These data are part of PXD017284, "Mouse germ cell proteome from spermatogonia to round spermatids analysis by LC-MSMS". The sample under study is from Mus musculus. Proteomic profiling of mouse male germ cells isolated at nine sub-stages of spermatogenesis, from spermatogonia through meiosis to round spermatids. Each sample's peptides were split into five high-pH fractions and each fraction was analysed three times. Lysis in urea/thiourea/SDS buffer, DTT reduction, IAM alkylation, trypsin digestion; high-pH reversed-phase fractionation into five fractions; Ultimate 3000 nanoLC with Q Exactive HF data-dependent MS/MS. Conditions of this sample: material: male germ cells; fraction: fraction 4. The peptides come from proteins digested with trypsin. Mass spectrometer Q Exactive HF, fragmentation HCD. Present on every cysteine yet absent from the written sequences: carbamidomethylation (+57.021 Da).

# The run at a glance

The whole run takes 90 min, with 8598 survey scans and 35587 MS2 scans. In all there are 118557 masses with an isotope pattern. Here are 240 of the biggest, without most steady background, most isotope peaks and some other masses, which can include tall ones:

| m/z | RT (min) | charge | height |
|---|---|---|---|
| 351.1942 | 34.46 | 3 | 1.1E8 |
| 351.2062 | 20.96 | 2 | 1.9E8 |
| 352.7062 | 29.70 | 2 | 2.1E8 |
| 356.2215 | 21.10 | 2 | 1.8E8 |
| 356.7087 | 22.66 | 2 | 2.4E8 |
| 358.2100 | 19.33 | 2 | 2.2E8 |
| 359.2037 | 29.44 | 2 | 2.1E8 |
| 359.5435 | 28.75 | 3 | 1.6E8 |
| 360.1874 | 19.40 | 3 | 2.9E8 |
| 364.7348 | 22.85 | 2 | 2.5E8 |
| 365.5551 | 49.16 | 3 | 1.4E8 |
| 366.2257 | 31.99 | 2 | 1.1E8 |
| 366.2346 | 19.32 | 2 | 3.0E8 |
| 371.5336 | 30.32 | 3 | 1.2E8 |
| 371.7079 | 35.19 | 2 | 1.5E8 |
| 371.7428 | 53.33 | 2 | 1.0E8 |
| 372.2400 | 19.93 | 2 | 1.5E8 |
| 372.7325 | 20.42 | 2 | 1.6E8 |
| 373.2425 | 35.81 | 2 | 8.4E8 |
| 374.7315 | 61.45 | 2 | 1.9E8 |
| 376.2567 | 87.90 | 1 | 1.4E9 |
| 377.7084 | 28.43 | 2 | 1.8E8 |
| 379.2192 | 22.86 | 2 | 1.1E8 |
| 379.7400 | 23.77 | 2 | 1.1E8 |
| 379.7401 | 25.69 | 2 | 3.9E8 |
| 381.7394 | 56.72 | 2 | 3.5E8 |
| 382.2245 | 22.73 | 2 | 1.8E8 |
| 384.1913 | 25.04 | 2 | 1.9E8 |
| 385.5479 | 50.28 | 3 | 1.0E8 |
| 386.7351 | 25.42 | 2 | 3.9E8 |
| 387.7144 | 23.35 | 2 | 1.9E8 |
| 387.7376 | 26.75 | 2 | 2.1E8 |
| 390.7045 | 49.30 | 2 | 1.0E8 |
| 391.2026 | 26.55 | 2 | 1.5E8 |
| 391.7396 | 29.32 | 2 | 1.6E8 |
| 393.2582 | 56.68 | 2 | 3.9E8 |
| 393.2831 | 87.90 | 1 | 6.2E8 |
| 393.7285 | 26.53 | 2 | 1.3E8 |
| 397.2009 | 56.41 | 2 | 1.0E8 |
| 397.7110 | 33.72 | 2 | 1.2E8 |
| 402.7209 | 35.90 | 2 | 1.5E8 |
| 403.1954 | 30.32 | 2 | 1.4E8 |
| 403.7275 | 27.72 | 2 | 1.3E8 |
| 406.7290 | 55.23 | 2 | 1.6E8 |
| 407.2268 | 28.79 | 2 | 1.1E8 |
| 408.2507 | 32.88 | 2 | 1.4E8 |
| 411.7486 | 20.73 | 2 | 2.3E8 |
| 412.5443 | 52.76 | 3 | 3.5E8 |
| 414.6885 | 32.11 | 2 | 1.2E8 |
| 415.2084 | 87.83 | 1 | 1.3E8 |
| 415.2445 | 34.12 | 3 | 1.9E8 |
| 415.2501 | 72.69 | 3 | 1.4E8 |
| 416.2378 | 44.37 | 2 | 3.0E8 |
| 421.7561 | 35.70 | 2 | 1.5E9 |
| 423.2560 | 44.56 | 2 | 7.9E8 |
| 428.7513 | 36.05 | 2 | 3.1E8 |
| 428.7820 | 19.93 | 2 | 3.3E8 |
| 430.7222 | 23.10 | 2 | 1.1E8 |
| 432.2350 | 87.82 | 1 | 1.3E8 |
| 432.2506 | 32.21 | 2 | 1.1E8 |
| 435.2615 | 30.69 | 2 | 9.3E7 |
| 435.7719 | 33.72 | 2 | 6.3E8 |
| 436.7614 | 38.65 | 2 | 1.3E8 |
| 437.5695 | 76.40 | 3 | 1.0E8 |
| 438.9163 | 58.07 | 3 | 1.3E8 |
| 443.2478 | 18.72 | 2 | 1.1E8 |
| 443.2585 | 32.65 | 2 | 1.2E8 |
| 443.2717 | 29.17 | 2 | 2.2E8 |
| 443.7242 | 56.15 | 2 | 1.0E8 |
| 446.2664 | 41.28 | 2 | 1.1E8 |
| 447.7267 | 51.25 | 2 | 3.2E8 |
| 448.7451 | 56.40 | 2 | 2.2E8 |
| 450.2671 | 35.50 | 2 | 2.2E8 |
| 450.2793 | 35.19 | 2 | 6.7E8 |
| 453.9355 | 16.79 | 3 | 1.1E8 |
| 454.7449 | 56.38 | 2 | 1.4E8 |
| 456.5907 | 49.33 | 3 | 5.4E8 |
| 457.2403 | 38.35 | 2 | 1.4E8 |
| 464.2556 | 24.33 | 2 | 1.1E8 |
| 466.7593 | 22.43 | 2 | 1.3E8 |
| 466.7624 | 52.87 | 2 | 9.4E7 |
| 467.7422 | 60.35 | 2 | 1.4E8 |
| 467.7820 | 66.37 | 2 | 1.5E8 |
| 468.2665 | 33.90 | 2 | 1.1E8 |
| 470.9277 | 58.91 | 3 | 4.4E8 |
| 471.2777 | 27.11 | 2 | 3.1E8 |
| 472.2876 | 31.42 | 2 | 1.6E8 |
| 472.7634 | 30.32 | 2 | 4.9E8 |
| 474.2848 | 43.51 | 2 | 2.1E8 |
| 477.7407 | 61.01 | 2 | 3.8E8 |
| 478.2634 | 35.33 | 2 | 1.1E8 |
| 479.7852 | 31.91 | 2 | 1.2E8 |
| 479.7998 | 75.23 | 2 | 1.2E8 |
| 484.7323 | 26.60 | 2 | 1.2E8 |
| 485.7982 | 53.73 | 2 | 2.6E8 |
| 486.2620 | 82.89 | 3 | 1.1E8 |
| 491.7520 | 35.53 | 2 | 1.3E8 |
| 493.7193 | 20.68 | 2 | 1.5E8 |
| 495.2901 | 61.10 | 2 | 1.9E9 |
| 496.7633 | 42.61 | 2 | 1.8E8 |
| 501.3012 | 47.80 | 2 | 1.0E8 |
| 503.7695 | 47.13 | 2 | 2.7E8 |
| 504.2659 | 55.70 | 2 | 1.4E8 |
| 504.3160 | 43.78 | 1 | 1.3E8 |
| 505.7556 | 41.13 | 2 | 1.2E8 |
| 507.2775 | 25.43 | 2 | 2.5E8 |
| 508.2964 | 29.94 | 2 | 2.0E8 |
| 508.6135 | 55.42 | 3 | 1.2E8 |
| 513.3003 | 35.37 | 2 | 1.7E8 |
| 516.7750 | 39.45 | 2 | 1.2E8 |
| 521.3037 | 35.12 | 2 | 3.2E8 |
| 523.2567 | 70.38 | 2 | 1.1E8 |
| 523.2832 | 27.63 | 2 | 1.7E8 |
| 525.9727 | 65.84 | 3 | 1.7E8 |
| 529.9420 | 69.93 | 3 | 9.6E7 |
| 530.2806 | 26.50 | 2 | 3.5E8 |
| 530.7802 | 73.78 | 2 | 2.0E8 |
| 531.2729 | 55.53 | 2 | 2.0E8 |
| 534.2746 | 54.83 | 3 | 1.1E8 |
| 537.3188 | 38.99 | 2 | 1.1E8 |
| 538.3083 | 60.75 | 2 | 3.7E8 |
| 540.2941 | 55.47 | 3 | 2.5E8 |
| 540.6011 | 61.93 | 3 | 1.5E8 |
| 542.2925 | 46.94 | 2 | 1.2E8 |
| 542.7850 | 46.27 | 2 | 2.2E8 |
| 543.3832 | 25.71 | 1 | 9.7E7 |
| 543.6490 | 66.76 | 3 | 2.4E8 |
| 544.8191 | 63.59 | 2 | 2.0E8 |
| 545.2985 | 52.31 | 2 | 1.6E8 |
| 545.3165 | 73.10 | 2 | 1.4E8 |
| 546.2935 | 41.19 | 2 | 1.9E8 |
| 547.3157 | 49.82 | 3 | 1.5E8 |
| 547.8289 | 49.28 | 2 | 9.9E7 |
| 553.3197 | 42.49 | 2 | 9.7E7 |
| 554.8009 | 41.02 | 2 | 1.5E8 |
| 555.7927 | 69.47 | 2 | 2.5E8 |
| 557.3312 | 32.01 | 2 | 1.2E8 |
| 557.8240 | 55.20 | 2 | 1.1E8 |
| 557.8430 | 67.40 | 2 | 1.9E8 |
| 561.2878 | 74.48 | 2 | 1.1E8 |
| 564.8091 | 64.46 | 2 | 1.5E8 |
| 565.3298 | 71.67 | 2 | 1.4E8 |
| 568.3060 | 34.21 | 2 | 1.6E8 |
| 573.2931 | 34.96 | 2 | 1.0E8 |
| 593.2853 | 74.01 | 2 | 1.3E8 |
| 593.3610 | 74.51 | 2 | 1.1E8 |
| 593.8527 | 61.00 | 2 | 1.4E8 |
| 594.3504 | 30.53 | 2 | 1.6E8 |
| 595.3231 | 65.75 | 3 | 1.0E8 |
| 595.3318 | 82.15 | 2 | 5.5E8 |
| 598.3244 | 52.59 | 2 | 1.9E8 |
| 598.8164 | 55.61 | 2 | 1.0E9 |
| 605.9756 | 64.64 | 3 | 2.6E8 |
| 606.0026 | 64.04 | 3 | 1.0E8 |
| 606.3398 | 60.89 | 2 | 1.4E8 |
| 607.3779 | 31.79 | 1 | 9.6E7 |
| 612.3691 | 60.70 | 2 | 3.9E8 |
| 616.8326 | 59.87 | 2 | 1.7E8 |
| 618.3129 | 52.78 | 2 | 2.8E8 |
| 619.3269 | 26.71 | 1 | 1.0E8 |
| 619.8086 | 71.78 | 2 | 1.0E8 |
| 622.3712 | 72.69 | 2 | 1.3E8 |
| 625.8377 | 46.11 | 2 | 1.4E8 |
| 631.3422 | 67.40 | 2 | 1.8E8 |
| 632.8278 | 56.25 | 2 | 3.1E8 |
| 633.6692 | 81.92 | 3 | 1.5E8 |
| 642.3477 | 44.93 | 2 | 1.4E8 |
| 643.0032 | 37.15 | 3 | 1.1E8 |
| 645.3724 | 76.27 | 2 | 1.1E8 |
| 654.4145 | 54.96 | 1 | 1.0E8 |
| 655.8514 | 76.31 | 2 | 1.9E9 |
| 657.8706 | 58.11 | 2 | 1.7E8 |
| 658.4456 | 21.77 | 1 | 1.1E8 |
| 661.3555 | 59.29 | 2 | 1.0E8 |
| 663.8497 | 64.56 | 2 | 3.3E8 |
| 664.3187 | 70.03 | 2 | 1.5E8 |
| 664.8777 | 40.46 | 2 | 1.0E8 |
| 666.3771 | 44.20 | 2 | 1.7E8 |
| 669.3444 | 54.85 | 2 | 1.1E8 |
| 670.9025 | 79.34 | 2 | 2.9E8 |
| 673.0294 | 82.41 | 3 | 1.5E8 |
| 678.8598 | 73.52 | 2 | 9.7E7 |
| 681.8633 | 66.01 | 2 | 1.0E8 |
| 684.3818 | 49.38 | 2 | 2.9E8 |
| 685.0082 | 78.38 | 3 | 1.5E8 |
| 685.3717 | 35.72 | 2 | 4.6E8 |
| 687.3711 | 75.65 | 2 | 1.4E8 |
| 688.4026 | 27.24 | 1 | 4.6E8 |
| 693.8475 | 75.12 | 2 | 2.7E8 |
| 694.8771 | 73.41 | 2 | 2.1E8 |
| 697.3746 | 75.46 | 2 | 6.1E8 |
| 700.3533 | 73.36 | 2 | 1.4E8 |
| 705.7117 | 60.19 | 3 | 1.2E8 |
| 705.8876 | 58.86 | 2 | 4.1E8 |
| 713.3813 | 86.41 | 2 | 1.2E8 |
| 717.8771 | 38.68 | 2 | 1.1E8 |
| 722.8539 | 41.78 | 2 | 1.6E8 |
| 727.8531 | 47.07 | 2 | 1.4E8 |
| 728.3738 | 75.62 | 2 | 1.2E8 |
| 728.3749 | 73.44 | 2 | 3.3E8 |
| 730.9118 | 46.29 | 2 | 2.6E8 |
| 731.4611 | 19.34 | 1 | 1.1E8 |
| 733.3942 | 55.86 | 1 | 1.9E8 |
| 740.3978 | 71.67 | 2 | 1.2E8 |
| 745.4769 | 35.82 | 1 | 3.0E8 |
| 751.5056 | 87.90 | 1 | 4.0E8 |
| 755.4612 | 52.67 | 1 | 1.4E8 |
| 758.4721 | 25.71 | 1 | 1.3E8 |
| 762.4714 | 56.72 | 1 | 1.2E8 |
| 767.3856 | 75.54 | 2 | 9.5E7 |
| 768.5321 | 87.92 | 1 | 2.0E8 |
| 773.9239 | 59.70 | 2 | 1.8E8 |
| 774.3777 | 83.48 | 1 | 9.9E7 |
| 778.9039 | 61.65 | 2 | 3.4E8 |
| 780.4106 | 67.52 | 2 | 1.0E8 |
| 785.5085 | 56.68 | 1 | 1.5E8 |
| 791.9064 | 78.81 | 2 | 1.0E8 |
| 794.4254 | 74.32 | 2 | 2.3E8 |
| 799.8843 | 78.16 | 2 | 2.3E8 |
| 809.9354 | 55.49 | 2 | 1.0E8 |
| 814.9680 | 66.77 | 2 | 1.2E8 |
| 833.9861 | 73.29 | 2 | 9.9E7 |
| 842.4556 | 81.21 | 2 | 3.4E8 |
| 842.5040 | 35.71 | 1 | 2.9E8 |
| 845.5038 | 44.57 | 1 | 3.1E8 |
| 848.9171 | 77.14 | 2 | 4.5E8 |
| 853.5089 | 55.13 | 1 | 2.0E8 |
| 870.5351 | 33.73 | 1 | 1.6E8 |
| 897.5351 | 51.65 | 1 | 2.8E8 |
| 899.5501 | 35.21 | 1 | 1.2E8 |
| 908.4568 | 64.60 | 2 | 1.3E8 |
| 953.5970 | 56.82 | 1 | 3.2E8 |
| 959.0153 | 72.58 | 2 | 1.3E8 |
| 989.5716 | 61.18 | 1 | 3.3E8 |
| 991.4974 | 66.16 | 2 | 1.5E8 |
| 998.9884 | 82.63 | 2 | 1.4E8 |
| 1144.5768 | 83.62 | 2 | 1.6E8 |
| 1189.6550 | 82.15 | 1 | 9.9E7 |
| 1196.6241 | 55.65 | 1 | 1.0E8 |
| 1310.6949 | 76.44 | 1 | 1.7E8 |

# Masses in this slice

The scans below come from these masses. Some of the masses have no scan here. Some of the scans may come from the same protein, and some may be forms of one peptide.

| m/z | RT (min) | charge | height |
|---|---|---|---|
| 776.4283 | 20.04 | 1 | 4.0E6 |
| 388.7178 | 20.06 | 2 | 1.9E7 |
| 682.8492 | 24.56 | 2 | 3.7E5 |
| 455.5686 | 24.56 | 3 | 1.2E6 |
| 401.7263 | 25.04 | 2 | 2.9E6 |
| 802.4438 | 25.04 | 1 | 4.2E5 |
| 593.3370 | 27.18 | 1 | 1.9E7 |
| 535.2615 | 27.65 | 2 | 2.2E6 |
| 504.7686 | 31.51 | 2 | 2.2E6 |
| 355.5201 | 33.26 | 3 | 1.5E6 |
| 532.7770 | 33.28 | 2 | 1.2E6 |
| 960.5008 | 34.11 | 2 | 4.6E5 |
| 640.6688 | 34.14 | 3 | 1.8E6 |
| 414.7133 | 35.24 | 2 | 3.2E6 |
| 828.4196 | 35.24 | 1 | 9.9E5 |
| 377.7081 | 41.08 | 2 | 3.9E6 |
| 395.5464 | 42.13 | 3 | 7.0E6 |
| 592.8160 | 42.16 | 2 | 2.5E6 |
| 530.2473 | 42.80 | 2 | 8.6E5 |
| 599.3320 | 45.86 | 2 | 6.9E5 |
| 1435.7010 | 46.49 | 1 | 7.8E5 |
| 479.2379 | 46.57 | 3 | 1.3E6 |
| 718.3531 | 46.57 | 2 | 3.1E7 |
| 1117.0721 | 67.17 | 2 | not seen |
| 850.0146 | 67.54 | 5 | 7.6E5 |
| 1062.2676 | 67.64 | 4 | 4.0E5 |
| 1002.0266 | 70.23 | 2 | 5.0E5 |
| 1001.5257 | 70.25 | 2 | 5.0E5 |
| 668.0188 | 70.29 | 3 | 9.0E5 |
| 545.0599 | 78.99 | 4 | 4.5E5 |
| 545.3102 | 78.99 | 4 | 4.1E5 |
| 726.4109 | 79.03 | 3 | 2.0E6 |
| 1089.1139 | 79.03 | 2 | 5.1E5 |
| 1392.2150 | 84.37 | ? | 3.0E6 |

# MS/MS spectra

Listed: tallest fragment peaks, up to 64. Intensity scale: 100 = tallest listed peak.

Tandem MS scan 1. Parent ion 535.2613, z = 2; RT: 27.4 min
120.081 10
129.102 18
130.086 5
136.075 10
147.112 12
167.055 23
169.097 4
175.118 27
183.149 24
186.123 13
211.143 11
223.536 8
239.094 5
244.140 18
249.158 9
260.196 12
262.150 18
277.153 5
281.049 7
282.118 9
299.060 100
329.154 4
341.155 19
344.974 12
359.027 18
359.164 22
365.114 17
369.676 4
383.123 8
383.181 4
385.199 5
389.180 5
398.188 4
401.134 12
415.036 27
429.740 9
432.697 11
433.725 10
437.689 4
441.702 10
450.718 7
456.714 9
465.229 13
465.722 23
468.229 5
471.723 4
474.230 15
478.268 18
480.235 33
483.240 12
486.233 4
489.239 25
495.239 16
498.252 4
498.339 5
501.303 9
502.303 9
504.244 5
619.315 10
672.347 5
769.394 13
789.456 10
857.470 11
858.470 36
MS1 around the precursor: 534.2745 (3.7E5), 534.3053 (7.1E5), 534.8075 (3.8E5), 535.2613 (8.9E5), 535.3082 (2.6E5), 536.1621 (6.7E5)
Peak identities: no ion series assigned
Hits: unknown

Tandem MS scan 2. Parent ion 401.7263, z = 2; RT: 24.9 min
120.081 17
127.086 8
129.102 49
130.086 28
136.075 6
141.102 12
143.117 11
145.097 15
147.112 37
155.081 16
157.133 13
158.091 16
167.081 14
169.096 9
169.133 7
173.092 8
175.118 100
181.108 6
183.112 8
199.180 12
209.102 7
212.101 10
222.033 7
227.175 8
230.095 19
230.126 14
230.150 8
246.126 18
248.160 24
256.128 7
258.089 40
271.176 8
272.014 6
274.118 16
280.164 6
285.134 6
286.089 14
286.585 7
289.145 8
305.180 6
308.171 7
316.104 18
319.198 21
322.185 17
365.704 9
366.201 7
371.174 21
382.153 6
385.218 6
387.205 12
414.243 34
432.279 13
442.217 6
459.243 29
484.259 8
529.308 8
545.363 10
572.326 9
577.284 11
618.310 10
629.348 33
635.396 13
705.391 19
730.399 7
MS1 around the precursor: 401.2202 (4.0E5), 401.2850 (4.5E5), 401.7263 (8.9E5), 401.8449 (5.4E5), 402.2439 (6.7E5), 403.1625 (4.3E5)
Peak identities:
| m/z | ion |
|---|---|
| 129.102 | y1-H2O |
| 130.086 | y1-NH3 |
| 147.112 | y1 |
| 230.095 | a2 |
| 230.150 | y2-H2O |
| 248.160 | y2 |
| 258.089 | b2 |
| 319.198 | y3 |
| 371.174 | b3 |
| 387.205 | CII internal |
| 432.279 | y4 |
| 484.259 | b4 |
| 545.363 | y5 |
| 705.391 | y6 |
Hits:
- PCIIATK - 99%
From: Histone-binding protein RBBP4 (Rbbp4, Q60972)

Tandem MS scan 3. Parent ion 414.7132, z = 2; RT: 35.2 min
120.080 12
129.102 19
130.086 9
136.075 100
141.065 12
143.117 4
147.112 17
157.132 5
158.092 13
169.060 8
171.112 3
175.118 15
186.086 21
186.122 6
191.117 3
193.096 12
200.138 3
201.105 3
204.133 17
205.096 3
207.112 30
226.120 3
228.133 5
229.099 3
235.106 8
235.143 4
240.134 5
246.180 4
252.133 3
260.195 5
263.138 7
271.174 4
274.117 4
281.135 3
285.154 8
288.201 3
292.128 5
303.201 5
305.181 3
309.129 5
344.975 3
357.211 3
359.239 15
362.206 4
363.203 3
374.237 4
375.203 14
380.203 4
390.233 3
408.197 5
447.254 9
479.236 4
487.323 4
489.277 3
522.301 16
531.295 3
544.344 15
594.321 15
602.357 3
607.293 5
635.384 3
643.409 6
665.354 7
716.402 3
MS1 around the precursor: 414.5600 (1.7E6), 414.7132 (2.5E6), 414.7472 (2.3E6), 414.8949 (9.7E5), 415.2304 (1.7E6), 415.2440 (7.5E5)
Peak identities:
| m/z | ion |
|---|---|
| 120.080 | Imm-F |
| 129.102 | y1-H2O |
| 130.086 | y1-NH3 |
| 136.075 | Imm-Y |
| 147.112 | y1 |
| 186.122 | y2-H2O |
| 204.133 | y2 |
| 205.096 | FG internal |
| 207.112 | a2 |
| 235.106 | b2 |
| 274.117 | FGS-H2O internal |
| 292.128 | FGS internal |
| 303.201 | y3 |
| 390.233 | y4 |
| 447.254 | y5 |
| 594.321 | y6 |
| 665.354 | y7 |
Hits:
- YAFGSVGK - 99%
From: Peptidyl-prolyl cis-trans isomerase FKBP4 (Fkbp4, P30416)

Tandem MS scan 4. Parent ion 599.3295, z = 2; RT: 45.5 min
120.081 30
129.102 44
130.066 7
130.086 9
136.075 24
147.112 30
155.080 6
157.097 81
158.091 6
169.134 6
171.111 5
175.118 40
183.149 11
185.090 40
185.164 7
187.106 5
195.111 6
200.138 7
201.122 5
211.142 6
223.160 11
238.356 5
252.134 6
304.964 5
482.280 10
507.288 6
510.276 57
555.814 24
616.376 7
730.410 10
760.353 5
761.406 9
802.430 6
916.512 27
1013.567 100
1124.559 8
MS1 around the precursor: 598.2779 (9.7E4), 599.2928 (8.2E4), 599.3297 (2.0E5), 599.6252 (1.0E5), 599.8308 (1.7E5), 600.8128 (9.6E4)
Peak identities:
| m/z | ion |
|---|---|
| 157.097 | a2 |
| 158.091 | y1-NH3 |
| 171.111 | VA internal |
| 175.118 | y1 |
| 185.090 | b2 |
| 187.106 | SV internal |
| 195.111 | PP internal |
| 507.288 | y10++ |
| 555.814 | y11++ |
| 616.376 | y6 |
| 730.410 | y7 |
| 916.512 | y9 |
| 1013.567 | y10 |
Hits:
- SPPSVNSVAALR - 95%
From: Centriole and centriolar satellite protein OFD1 (Ofd1, Q80Z25)

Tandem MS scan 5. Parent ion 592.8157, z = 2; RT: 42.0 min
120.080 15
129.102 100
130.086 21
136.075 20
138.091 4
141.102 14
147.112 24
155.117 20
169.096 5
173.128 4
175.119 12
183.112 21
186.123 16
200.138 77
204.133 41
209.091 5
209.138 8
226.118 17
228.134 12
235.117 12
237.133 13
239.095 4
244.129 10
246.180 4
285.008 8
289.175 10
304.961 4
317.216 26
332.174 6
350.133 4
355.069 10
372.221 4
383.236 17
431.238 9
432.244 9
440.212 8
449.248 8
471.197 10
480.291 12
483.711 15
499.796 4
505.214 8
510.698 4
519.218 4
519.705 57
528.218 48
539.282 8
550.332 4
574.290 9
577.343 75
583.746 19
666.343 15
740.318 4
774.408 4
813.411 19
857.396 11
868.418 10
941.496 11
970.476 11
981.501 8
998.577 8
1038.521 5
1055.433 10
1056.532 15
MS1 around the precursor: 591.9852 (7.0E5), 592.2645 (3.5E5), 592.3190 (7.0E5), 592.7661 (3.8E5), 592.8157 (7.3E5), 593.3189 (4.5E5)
Peak identities:
| m/z | ion |
|---|---|
| 120.080 | Imm-F |
| 129.102 | y1-H2O |
| 130.086 | y1-NH3 |
| 147.112 | y1 |
| 186.123 | y2-H2O |
| 204.133 | y2 |
| 226.118 | b2-H2O |
| 244.129 | b2 |
| 317.216 | y3 |
| 350.133 | SFD internal |
| 372.221 | b3 |
| 432.244 | y4 |
| 666.343 | y6 |
| 813.411 | y7 |
| 868.418 | b7 |
| 981.501 | b8 |
| 1038.521 | b9 |
| 1056.532 | y9 |
Hits:
- KDKFSFDLGK - 99%
From: Peptidyl-prolyl cis-trans isomerase FKBP4 (Fkbp4, P30416)

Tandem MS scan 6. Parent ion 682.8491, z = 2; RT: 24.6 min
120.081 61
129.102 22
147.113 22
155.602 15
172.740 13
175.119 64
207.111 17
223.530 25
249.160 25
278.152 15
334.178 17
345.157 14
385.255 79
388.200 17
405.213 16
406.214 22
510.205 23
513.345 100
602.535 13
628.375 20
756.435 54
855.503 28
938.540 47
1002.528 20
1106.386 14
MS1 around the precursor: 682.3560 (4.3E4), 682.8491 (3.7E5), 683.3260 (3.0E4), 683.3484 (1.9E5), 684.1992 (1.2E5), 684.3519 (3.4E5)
Peak identities:
| m/z | ion |
|---|---|
| 120.081 | Imm-F |
| 175.119 | y1 |
| 207.111 | a2 |
| 345.157 | b3-H2O |
| 385.255 | y3 |
| 510.205 | b4 |
| 513.345 | y4 |
| 628.375 | y5 |
| 756.435 | y6 |
| 855.503 | y7 |
| 938.540 | y8-CH4SO |
| 1002.528 | y8 |
Hits:
- FSQM[Oxidation]VQDKPLR - 99%
From: Coiled-coil domain-containing protein 86 (Ccdc86, Q9JJ89)

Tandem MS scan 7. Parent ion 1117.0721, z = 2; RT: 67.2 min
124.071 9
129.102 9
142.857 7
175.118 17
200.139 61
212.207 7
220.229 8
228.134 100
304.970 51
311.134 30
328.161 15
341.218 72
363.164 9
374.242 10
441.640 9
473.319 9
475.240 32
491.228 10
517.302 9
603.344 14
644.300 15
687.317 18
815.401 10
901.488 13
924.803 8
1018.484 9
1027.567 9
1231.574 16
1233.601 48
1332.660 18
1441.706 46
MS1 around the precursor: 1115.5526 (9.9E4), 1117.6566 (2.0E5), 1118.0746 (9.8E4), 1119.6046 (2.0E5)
Peak identities:
| m/z | ion |
|---|---|
| 129.102 | y1-H2O |
| 200.139 | a2 |
| 228.134 | b2 |
| 341.218 | b3 |
| 603.344 | y6 |
| 901.488 | b8 |
| 1233.601 | y12 |
| 1332.660 | y13 |
Hits:
- NILITTNMVSQNTAESANALK - 90%
From: Transcription initiation factor TFIID subunit 9 (Taf9, Q8VI33)

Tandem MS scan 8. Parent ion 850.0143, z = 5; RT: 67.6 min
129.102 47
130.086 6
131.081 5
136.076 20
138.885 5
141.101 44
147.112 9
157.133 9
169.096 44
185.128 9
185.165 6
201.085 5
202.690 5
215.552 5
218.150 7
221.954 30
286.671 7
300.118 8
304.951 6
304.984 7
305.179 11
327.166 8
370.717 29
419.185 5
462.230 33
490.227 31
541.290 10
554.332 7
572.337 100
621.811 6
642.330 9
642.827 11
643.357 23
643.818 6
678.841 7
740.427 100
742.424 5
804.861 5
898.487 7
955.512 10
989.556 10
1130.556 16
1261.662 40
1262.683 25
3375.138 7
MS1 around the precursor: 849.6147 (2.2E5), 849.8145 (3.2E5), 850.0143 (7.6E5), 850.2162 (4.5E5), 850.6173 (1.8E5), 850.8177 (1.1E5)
Peak identities:
| m/z | ion |
|---|---|
| 129.102 | y1-H2O |
| 130.086 | y1-NH3 |
| 136.076 | Imm-Y |
| 141.101 | a2 |
| 147.112 | y1 |
| 157.133 | LA-CO internal |
| 169.096 | b2 |
| 185.128 | LA internal |
| 201.085 | EA internal |
| 286.671 | y6++ |
| 300.118 | PSD internal |
| 305.179 | y3 |
| 327.166 | b4 |
| 370.717 | y8++ |
| 462.230 | a5 |
| 490.227 | b5 |
| 554.332 | y6-H2O |
| 572.337 | y6 |
| 621.811 | y14++ |
| 740.427 | y8 |
| 898.487 | y10 |
| 955.512 | y11 |
Hits:
- APTGYPSDLKPVTWNQHQLAHLQQMCSEAGGTPAPGLTGK via the M+2 peak - 80%
- other - 20%
From: Protein FAM222B (Fam222b, Q6P539), if the peptide is right

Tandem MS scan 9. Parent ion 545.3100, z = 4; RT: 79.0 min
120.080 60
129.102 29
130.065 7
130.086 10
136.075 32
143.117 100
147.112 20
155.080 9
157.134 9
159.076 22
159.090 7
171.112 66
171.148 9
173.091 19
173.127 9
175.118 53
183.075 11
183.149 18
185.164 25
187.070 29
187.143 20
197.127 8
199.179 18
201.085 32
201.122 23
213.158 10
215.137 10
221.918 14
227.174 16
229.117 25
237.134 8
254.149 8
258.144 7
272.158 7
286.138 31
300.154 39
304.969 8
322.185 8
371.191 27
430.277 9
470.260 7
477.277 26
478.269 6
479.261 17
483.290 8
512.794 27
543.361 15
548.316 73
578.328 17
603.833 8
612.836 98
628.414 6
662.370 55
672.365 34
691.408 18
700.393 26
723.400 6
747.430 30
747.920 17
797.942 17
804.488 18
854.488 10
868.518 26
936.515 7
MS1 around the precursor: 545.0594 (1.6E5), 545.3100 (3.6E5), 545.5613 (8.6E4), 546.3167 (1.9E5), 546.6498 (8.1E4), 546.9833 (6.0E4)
Peak identities:
| m/z | ion |
|---|---|
| 143.117 | a2 |
| 159.076 | TG internal |
| 171.112 | b2 |
| 173.091 | EA-CO internal |
| 173.127 | LS-CO internal |
| 175.118 | y1 |
| 183.075 | EA-H2O internal |
| 185.164 | VL-CO internal |
| 187.143 | LT-CO internal |
| 197.127 | LT-H2O internal |
| 201.085 | EA internal |
| 201.122 | LS internal |
| 213.158 | VL internal |
| 215.137 | LT internal |
| 229.117 | VE internal |
| 272.158 | a3 |
| 300.154 | b3 |
| 371.191 | b4 |
| 470.260 | b5 |
| 477.277 | y8++ |
| 512.794 | y9++ |
| 548.316 | y10++ |
| 603.833 | y11-H2O++ |
| 612.836 | y11++ |
| 662.370 | y12++ |
| 700.393 | y6 |
| 723.400 | b8-H2O |
| 747.430 | y14++ |
| 797.942 | y15++ |
| 854.488 | b9 |
| 936.515 | y8-NH3 |
Hits:
- AVEAVLTGLVEAAPRPEVLSR via the M+1 peak - 99%
From: Telomere length regulation protein TEL2 homolog (Telo2, Q9DC40)

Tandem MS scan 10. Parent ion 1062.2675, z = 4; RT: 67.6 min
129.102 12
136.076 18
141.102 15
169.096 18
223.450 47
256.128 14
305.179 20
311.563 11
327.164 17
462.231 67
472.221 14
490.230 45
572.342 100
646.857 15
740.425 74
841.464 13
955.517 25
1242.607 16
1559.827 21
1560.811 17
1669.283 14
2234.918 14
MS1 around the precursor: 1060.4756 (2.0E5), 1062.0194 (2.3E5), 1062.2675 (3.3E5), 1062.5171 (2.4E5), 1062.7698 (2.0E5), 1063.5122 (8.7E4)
Peak identities:
| m/z | ion |
|---|---|
| 129.102 | y1-H2O |
| 136.076 | Imm-Y |
| 141.102 | a2 |
| 169.096 | b2 |
| 256.128 | PTG internal |
| 305.179 | y3 |
| 327.164 | b4 |
| 462.231 | a5 |
| 472.221 | b5-H2O |
| 490.230 | b5 |
| 572.342 | y6 |
| 740.425 | y8 |
| 841.464 | y9 |
| 955.517 | y11 |
| 1242.607 | y14 |
Hits:
- APTGYPSDLKPVTWNQHQLAHLQQMCSEAGGTPAPGLTGK via the M+2 peak - 60%
- other - 40%
From: Protein FAM222B (Fam222b, Q6P539), if the peptide is right

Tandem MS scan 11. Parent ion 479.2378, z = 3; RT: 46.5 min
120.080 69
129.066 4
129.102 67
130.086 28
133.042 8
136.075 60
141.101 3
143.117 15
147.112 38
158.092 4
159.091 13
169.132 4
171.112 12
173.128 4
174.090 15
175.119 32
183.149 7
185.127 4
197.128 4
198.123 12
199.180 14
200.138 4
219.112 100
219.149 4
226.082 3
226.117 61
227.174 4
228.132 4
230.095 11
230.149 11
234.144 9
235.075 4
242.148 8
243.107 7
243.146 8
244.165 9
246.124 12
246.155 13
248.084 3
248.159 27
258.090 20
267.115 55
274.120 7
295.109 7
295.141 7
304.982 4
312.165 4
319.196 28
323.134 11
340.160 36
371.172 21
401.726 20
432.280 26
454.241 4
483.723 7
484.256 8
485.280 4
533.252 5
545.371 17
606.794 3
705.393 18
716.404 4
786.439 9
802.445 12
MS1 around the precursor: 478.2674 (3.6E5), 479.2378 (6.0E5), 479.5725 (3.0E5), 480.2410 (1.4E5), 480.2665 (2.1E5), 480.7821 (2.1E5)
Against scan 2, this peptide measures about 633.25 Da heavier. Recurring here: scan 2's y1, y2, y3, y4 and y6.
Peak identities:
| m/z | ion |
|---|---|
| 129.102 | y1-H2O |
| 130.086 | y1-NH3 |
| 133.042 | Imm-C(cam) |
| 136.075 | Imm-Y |
| 147.112 | y1 |
| 230.149 | y2-H2O |
| 248.159 | y2 |
| 267.115 | a2 |
| 295.109 | b2 |
| 319.196 | y3 |
| 340.160 | PQN internal |
| 371.172 | PCI internal |
| 401.726 | y7++ |
| 432.280 | y4 |
| 484.256 | PCII internal |
| 705.393 | y6 |
| 802.445 | y7 |
Hits:
- YMPQNPCIIATK - 99%
From: Histone-binding protein RBBP4 (Rbbp4, Q60972)

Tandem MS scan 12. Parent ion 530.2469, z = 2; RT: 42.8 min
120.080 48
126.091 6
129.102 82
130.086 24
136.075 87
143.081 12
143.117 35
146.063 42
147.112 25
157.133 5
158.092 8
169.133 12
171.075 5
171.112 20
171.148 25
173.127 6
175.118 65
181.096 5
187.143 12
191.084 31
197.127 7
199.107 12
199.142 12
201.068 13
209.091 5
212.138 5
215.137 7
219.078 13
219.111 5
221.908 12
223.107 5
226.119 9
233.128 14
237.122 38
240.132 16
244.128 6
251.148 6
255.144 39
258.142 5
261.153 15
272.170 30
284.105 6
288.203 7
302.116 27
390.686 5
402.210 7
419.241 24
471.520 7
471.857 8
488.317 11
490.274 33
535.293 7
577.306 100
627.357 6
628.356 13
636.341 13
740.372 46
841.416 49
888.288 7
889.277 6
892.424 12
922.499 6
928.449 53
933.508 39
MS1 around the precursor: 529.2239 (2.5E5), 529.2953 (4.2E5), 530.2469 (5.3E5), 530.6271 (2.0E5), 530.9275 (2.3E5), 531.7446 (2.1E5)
Peak identities:
| m/z | ion |
|---|---|
| 120.080 | Imm-F |
| 136.075 | Imm-Y |
| 158.092 | y1-NH3 |
| 175.118 | y1 |
| 191.084 | a2 |
| 201.068 | b2-H2O |
| 219.078 | b2 |
| 219.111 | AF internal |
| 255.144 | y2-NH3 |
| 272.170 | y2 |
| 302.116 | b3-H2O |
| 402.210 | y3-NH3 |
| 419.241 | y3 |
| 490.274 | y4 |
| 577.306 | y5 |
| 740.372 | y6 |
| 841.416 | y7 |
| 928.449 | y8 |
Hits:
- MSTYSAFPR - 99%
From: Baculoviral IAP repeat-containing protein 2 (Birc2, Q62210)

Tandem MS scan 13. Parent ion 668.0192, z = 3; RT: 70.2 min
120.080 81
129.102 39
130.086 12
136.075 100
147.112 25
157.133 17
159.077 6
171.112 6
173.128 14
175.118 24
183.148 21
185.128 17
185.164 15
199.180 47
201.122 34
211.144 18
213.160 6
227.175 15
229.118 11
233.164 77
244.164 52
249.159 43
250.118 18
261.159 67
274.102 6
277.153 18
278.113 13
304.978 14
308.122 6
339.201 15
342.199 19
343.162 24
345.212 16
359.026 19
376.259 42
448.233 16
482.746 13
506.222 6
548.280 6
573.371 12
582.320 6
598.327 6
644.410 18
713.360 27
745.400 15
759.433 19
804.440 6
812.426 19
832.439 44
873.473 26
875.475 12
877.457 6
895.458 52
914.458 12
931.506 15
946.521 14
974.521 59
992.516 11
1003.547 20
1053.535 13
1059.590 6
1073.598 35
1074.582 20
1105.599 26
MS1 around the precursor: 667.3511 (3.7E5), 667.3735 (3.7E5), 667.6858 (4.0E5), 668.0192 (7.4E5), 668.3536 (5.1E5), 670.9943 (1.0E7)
Peak identities:
| m/z | ion |
|---|---|
| 129.102 | y1-H2O |
| 130.086 | y1-NH3 |
| 147.112 | y1 |
| 244.164 | y2 |
| 345.212 | y3 |
| 582.320 | b6 |
| 713.360 | b7 |
| 745.400 | y7 |
| 812.426 | b8 |
| 832.439 | y8 |
| 895.458 | b9-H2O |
| 931.506 | y9 |
| 1053.535 | b11-H2O |
Hits:
- APLQTAMVTSAVSSAELTPK - 90%
From: Zinc finger protein 532 (Znf532, Q6NXK2)

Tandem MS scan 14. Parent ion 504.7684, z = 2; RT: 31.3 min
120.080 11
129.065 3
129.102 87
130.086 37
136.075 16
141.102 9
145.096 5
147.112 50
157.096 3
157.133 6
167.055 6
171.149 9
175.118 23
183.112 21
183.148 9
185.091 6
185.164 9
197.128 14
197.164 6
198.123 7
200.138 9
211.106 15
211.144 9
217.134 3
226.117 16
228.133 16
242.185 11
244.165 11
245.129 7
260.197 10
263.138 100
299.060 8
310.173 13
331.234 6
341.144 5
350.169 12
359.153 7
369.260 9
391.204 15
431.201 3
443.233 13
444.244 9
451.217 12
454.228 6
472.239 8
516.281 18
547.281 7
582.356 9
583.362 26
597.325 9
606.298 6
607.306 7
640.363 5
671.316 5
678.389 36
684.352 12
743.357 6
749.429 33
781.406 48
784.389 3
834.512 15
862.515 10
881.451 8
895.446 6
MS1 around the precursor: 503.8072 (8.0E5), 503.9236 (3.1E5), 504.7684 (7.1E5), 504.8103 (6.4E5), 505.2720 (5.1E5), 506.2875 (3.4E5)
Peak identities:
| m/z | ion |
|---|---|
| 129.102 | y1-H2O |
| 130.086 | y1-NH3 |
| 136.075 | Imm-Y |
| 147.112 | y1 |
| 200.138 | a2 |
| 211.106 | b2-NH3 |
| 228.133 | b2 |
| 310.173 | y2 |
| 359.153 | PSSS internal |
| 391.204 | y7++ |
| 451.217 | SSLY internal |
| 472.239 | PSSSL internal |
| 597.325 | y5 |
| 684.352 | y6 |
| 781.406 | y7 |
| 895.446 | y8 |
Hits:
- INPSSSLYK - 99%
From: Centriole and centriolar satellite protein OFD1 (Ofd1, Q80Z25)
Likely also present: VLRPPDAIK (2+, m/z 504.81): y2 260.197, y3 331.234, b3 369.260, y6 640.363, b6 678.389, b7 749.429, b8 862.515

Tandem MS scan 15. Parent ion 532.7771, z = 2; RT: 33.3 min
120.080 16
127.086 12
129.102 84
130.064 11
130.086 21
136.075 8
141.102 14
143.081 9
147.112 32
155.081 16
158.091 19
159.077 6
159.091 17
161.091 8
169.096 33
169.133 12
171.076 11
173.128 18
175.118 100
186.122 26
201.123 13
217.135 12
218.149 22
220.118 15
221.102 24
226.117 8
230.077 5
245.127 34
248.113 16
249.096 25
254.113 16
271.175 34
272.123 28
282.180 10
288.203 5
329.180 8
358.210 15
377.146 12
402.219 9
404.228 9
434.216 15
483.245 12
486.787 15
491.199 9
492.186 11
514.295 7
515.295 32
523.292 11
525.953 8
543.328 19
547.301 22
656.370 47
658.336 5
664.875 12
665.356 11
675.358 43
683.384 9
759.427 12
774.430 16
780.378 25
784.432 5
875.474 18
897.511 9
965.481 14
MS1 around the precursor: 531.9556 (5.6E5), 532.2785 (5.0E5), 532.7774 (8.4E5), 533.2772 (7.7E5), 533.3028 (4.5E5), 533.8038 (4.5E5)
Peak identities:
| m/z | ion |
|---|---|
| 120.080 | Imm-F |
| 129.102 | a2 |
| 130.086 | y1-NH3 |
| 147.112 | y1 |
| 159.091 | Imm-W |
| 201.123 | y2-NH3 |
| 218.149 | y2 |
| 377.146 | DNF internal |
| 404.228 | y3 |
| 483.245 | y8++ |
| 965.481 | y8 |
Hits:
- VGKDNFWAK - 99%
From: Drebrin-like protein (Dbnl, Q62418)

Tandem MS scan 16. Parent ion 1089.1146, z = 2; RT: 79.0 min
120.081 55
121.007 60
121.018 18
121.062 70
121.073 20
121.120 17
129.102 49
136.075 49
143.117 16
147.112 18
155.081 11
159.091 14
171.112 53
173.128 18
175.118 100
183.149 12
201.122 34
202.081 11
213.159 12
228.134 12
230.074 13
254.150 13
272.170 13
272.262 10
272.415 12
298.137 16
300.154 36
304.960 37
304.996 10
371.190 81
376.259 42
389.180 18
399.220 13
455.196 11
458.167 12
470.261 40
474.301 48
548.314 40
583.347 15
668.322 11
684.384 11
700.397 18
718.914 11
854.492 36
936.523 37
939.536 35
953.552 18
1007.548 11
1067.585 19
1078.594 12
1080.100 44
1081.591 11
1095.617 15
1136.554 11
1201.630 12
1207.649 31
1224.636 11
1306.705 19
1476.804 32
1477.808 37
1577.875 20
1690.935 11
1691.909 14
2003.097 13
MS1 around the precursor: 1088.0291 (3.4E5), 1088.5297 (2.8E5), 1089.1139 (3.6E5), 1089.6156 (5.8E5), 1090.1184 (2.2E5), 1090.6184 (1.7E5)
Peak identities:
| m/z | ion |
|---|---|
| 143.117 | a2 |
| 171.112 | b2 |
| 173.128 | LS-CO internal |
| 175.118 | y1 |
| 201.122 | LS internal |
| 213.159 | VL internal |
| 300.154 | b3 |
| 371.190 | b4 |
| 399.220 | VEAV internal |
| 470.261 | b5 |
| 474.301 | y4 |
| 548.314 | y10++ |
| 583.347 | b6 |
| 684.384 | b7 |
| 700.397 | y6 |
| 718.914 | y13++ |
| 854.492 | b9 |
| 936.523 | y8-NH3 |
| 939.536 | y18++ |
| 953.552 | b10 |
| 1007.548 | y9-NH3 |
| 1078.594 | y10-NH3 |
| 1080.100 | precursor-H2O++ |
| 1095.617 | y10 |
| 1207.649 | y11-NH3 |
| 1306.705 | y12-NH3 |
| 1476.804 | y14-NH3 |
| 1477.808 | b15 |
| 1577.875 | y15-NH3 |
| 1690.935 | y16-NH3 |
| 2003.097 | b20 |
Hits:
- AVEAVLTGLVEAAPRPEVLSR - 99%
From: Telomere length regulation protein TEL2 homolog (Telo2, Q9DC40)

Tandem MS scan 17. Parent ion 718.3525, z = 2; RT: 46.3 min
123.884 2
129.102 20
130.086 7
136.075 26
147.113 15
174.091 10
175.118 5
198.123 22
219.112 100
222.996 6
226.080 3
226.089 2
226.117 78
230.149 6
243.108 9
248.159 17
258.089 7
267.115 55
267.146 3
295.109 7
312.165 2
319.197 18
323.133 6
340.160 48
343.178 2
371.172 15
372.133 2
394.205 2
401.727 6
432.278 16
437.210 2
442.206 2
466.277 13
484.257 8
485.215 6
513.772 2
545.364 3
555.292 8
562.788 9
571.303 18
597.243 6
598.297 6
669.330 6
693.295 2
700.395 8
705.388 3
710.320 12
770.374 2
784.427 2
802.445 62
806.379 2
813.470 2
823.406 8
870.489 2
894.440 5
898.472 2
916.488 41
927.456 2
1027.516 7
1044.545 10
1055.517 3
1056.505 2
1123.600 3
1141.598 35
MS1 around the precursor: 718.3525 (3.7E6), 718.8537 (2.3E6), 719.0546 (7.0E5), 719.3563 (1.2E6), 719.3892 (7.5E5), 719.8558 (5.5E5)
Same neutral mass as scan 11, in a different charge state and at about the same time. The peaks in common include that scan's b2, y1, y2, y3, y4, y6, y7 and y7++.
Peak identities:
| m/z | ion |
|---|---|
| 129.102 | y1-H2O |
| 130.086 | y1-NH3 |
| 136.075 | Imm-Y |
| 147.113 | y1 |
| 198.123 | PQ-CO internal |
| 226.117 | PQ internal |
| 230.149 | y2-H2O |
| 243.108 | QN internal |
| 248.159 | y2 |
| 258.089 | PC internal |
| 267.115 | a2 |
| 295.109 | b2 |
| 319.197 | y3 |
| 340.160 | PQN internal |
| 371.172 | PCI internal |
| 372.133 | NPC internal |
| 401.727 | y7++ |
| 432.278 | y4 |
| 437.210 | PQNP internal |
| 484.257 | PCII internal |
| 485.215 | NPCI internal |
| 513.772 | y9-H2O++ |
| 545.364 | y5 |
| 555.292 | PCIIA internal |
| 562.788 | y10-NH3++ |
| 571.303 | y10++ |
| 597.243 | PQNPC internal |
| 705.388 | y6 |
| 802.445 | y7 |
| 898.472 | y8-H2O |
| 916.488 | y8 |
| 1027.516 | y9-NH3 |
| 1044.545 | y9 |
| 1141.598 | y10 |
Hits:
- YMPQNPCIIATK - 99%
From: Histone-binding protein RBBP4 (Rbbp4, Q60972)

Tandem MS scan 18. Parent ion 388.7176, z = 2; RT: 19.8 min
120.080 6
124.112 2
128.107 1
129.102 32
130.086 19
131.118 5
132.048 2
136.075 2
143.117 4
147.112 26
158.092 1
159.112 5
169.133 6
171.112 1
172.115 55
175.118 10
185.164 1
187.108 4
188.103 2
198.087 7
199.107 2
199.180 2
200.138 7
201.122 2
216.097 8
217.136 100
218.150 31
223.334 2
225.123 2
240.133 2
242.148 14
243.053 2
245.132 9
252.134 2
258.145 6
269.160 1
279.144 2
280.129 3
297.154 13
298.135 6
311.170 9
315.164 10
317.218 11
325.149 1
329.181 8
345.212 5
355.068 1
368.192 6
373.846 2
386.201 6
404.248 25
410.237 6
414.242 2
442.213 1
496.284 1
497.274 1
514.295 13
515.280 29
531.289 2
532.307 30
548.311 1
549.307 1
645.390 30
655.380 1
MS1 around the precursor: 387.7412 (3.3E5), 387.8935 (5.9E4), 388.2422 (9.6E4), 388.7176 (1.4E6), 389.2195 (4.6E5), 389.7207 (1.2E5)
Peak identities:
| m/z | ion |
|---|---|
| 129.102 | y1-H2O |
| 130.086 | y1-NH3 |
| 143.117 | VA-CO internal |
| 147.112 | y1 |
| 159.112 | SV-CO internal |
| 171.112 | VA internal |
| 187.108 | SV internal |
| 188.103 | QS-CO internal |
| 198.087 | QS-H2O internal |
| 200.138 | y2-H2O |
| 201.122 | y2-NH3 |
| 216.097 | QS internal |
| 217.136 | a2 |
| 218.150 | y2 |
| 242.148 | LQ internal |
| 245.132 | b2 |
| 258.145 | y5-NH3++ |
| 297.154 | QSV-H2O internal |
| 311.170 | LQS-H2O internal |
| 315.164 | QSV internal |
| 317.218 | y3 |
| 329.181 | LQS internal |
| 386.201 | QSVA internal |
| 404.248 | y4 |
| 442.213 | b4-H2O |
| 514.295 | y5-H2O |
| 515.280 | y5-NH3 |
| 532.307 | y5 |
| 645.390 | y6 |
Hits:
- MLQSVAK - 99%
From: Inhibitor of Bruton tyrosine kinase (Ibtk, Q6ZPR6)

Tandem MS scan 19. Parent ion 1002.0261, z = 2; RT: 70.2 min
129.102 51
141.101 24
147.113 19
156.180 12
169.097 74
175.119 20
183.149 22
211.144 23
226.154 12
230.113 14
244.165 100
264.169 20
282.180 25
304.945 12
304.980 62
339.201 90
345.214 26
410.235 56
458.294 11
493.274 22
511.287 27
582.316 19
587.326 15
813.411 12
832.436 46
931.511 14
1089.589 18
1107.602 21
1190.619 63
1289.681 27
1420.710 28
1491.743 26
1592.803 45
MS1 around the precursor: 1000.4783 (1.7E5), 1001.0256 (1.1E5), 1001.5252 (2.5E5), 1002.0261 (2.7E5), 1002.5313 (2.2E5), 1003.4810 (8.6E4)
Peak identities:
| m/z | ion |
|---|---|
| 129.102 | y1-H2O |
| 141.101 | a2 |
| 147.113 | y1 |
| 169.097 | b2 |
| 183.149 | PL-CO internal |
| 211.144 | PL internal |
| 226.154 | y2-H2O |
| 230.113 | QT internal |
| 244.165 | y2 |
| 264.169 | b3-H2O |
| 282.180 | b3 |
| 339.201 | PLQ internal |
| 345.214 | y3 |
| 410.235 | b4 |
| 458.294 | y4 |
| 493.274 | b5-H2O |
| 511.287 | b5 |
| 582.316 | b6 |
| 587.326 | y5 |
| 832.436 | y8 |
| 931.511 | y9 |
| 1089.589 | y11 |
| 1190.619 | y12 |
| 1289.681 | y13 |
| 1420.710 | y14 |
| 1491.743 | y15 |
| 1592.803 | y16 |
Hits:
- APLQTAMVTSAVSSAELTPK via the M+1 peak - 99%
From: Zinc finger protein 532 (Znf532, Q6NXK2)

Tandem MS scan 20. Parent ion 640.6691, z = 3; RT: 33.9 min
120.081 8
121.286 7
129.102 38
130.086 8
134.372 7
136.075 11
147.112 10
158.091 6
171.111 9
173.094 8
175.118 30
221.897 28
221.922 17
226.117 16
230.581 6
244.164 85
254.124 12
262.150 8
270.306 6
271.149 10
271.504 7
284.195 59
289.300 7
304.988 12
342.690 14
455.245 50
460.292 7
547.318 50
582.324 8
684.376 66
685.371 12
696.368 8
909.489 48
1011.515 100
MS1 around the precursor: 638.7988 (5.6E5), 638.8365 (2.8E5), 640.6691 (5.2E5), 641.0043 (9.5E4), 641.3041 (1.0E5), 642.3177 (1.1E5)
Peak identities:
| m/z | ion |
|---|---|
| 158.091 | y1-NH3 |
| 175.118 | y1 |
| 226.117 | PQ internal |
| 254.124 | b2-NH3 |
| 262.150 | y2 |
| 271.149 | b2 |
| 342.690 | y6++ |
| 455.245 | y8++ |
| 460.292 | y4 |
| 547.318 | y5 |
| 684.376 | y6 |
| 696.368 | b6 |
| 909.489 | y8 |
| 1011.515 | b9 |
Hits:
- NRPLSQSLDPQHSVVSR - 99%
From: Testis expressed gene 16 (Tex16, F6Z198)

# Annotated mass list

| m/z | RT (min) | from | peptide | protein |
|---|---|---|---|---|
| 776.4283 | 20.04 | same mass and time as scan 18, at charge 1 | MLQSVAK | Ibtk |
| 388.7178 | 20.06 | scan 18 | MLQSVAK | Ibtk |
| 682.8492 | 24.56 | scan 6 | FSQM[Oxidation]VQDKPLR | Ccdc86 |
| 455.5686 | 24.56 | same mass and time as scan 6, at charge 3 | FSQM[Oxidation]VQDKPLR | Ccdc86 |
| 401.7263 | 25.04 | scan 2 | PCIIATK | Rbbp4 |
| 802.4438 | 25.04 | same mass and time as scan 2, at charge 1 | PCIIATK | Rbbp4 |
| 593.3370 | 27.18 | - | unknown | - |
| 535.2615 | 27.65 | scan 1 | unknown | - |
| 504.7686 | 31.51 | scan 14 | INPSSSLYK | Ofd1 |
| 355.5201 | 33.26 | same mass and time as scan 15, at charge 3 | VGKDNFWAK | Dbnl |
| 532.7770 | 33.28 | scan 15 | VGKDNFWAK | Dbnl |
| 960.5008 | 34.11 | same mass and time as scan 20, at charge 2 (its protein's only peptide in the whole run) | NRPLSQSLDPQHSVVSR | Tex16 (rests on one peptide) |
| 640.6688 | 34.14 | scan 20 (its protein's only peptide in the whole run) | NRPLSQSLDPQHSVVSR | Tex16 (rests on one peptide) |
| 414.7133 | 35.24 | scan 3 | YAFGSVGK | Fkbp4 |
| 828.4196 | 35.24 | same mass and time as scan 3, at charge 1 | YAFGSVGK | Fkbp4 |
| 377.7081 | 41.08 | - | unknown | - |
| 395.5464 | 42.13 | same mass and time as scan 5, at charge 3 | KDKFSFDLGK | Fkbp4 |
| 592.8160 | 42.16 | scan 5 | KDKFSFDLGK | Fkbp4 |
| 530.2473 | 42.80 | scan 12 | MSTYSAFPR | Birc2 |
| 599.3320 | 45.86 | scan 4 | SPPSVNSVAALR | Ofd1 |
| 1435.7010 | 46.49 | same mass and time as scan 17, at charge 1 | YMPQNPCIIATK | Rbbp4 |
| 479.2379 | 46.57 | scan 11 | YMPQNPCIIATK | Rbbp4 |
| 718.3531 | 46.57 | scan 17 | YMPQNPCIIATK | Rbbp4 |
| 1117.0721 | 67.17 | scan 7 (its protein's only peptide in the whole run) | NILITTNMVSQNTAESANALK | Taf9 (rests on one peptide) |
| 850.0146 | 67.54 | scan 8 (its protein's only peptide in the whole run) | APTGYPSDLKPVTWNQHQLAHLQQMCSEAGGTPAPGLTGK via the M+2 peak (uncertain) | Fam222b, if the peptide is right (rests on one peptide) |
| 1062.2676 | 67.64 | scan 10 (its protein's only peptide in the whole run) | APTGYPSDLKPVTWNQHQLAHLQQMCSEAGGTPAPGLTGK via the M+2 peak (uncertain) | Fam222b, if the peptide is right (rests on one peptide) |
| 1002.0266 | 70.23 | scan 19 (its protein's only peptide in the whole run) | APLQTAMVTSAVSSAELTPK via the M+1 peak | Znf532 (rests on one peptide) |
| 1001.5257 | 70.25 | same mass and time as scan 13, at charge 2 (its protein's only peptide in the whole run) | APLQTAMVTSAVSSAELTPK | Znf532 (rests on one peptide) |
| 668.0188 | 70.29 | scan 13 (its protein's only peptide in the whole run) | APLQTAMVTSAVSSAELTPK | Znf532 (rests on one peptide) |
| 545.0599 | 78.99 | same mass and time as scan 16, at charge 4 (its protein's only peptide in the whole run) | AVEAVLTGLVEAAPRPEVLSR | Telo2 (rests on one peptide) |
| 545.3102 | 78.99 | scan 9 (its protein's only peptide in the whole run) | AVEAVLTGLVEAAPRPEVLSR via the M+1 peak | Telo2 (rests on one peptide) |
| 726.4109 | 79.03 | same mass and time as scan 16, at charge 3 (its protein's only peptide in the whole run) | AVEAVLTGLVEAAPRPEVLSR | Telo2 (rests on one peptide) |
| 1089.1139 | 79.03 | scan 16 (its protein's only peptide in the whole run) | AVEAVLTGLVEAAPRPEVLSR | Telo2 (rests on one peptide) |
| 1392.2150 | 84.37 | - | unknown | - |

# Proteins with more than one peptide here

- Scans 2, 11 and 17: 2 peptides of Histone-binding protein RBBP4 (Rbbp4, Q60972). These scans cover residues 132-143 of its 425 residues.
- Scans 3 and 5: 2 peptides of Peptidyl-prolyl cis-trans isomerase FKBP4 (Fkbp4, P30416). These scans cover residues 74-83 and 225-232 of its 458 residues.
- Scans 4 and 14: 2 peptides of Centriole and centriolar satellite protein OFD1 (Ofd1, Q80Z25). These scans cover residues 116-124 and 670-681 of its 1017 residues.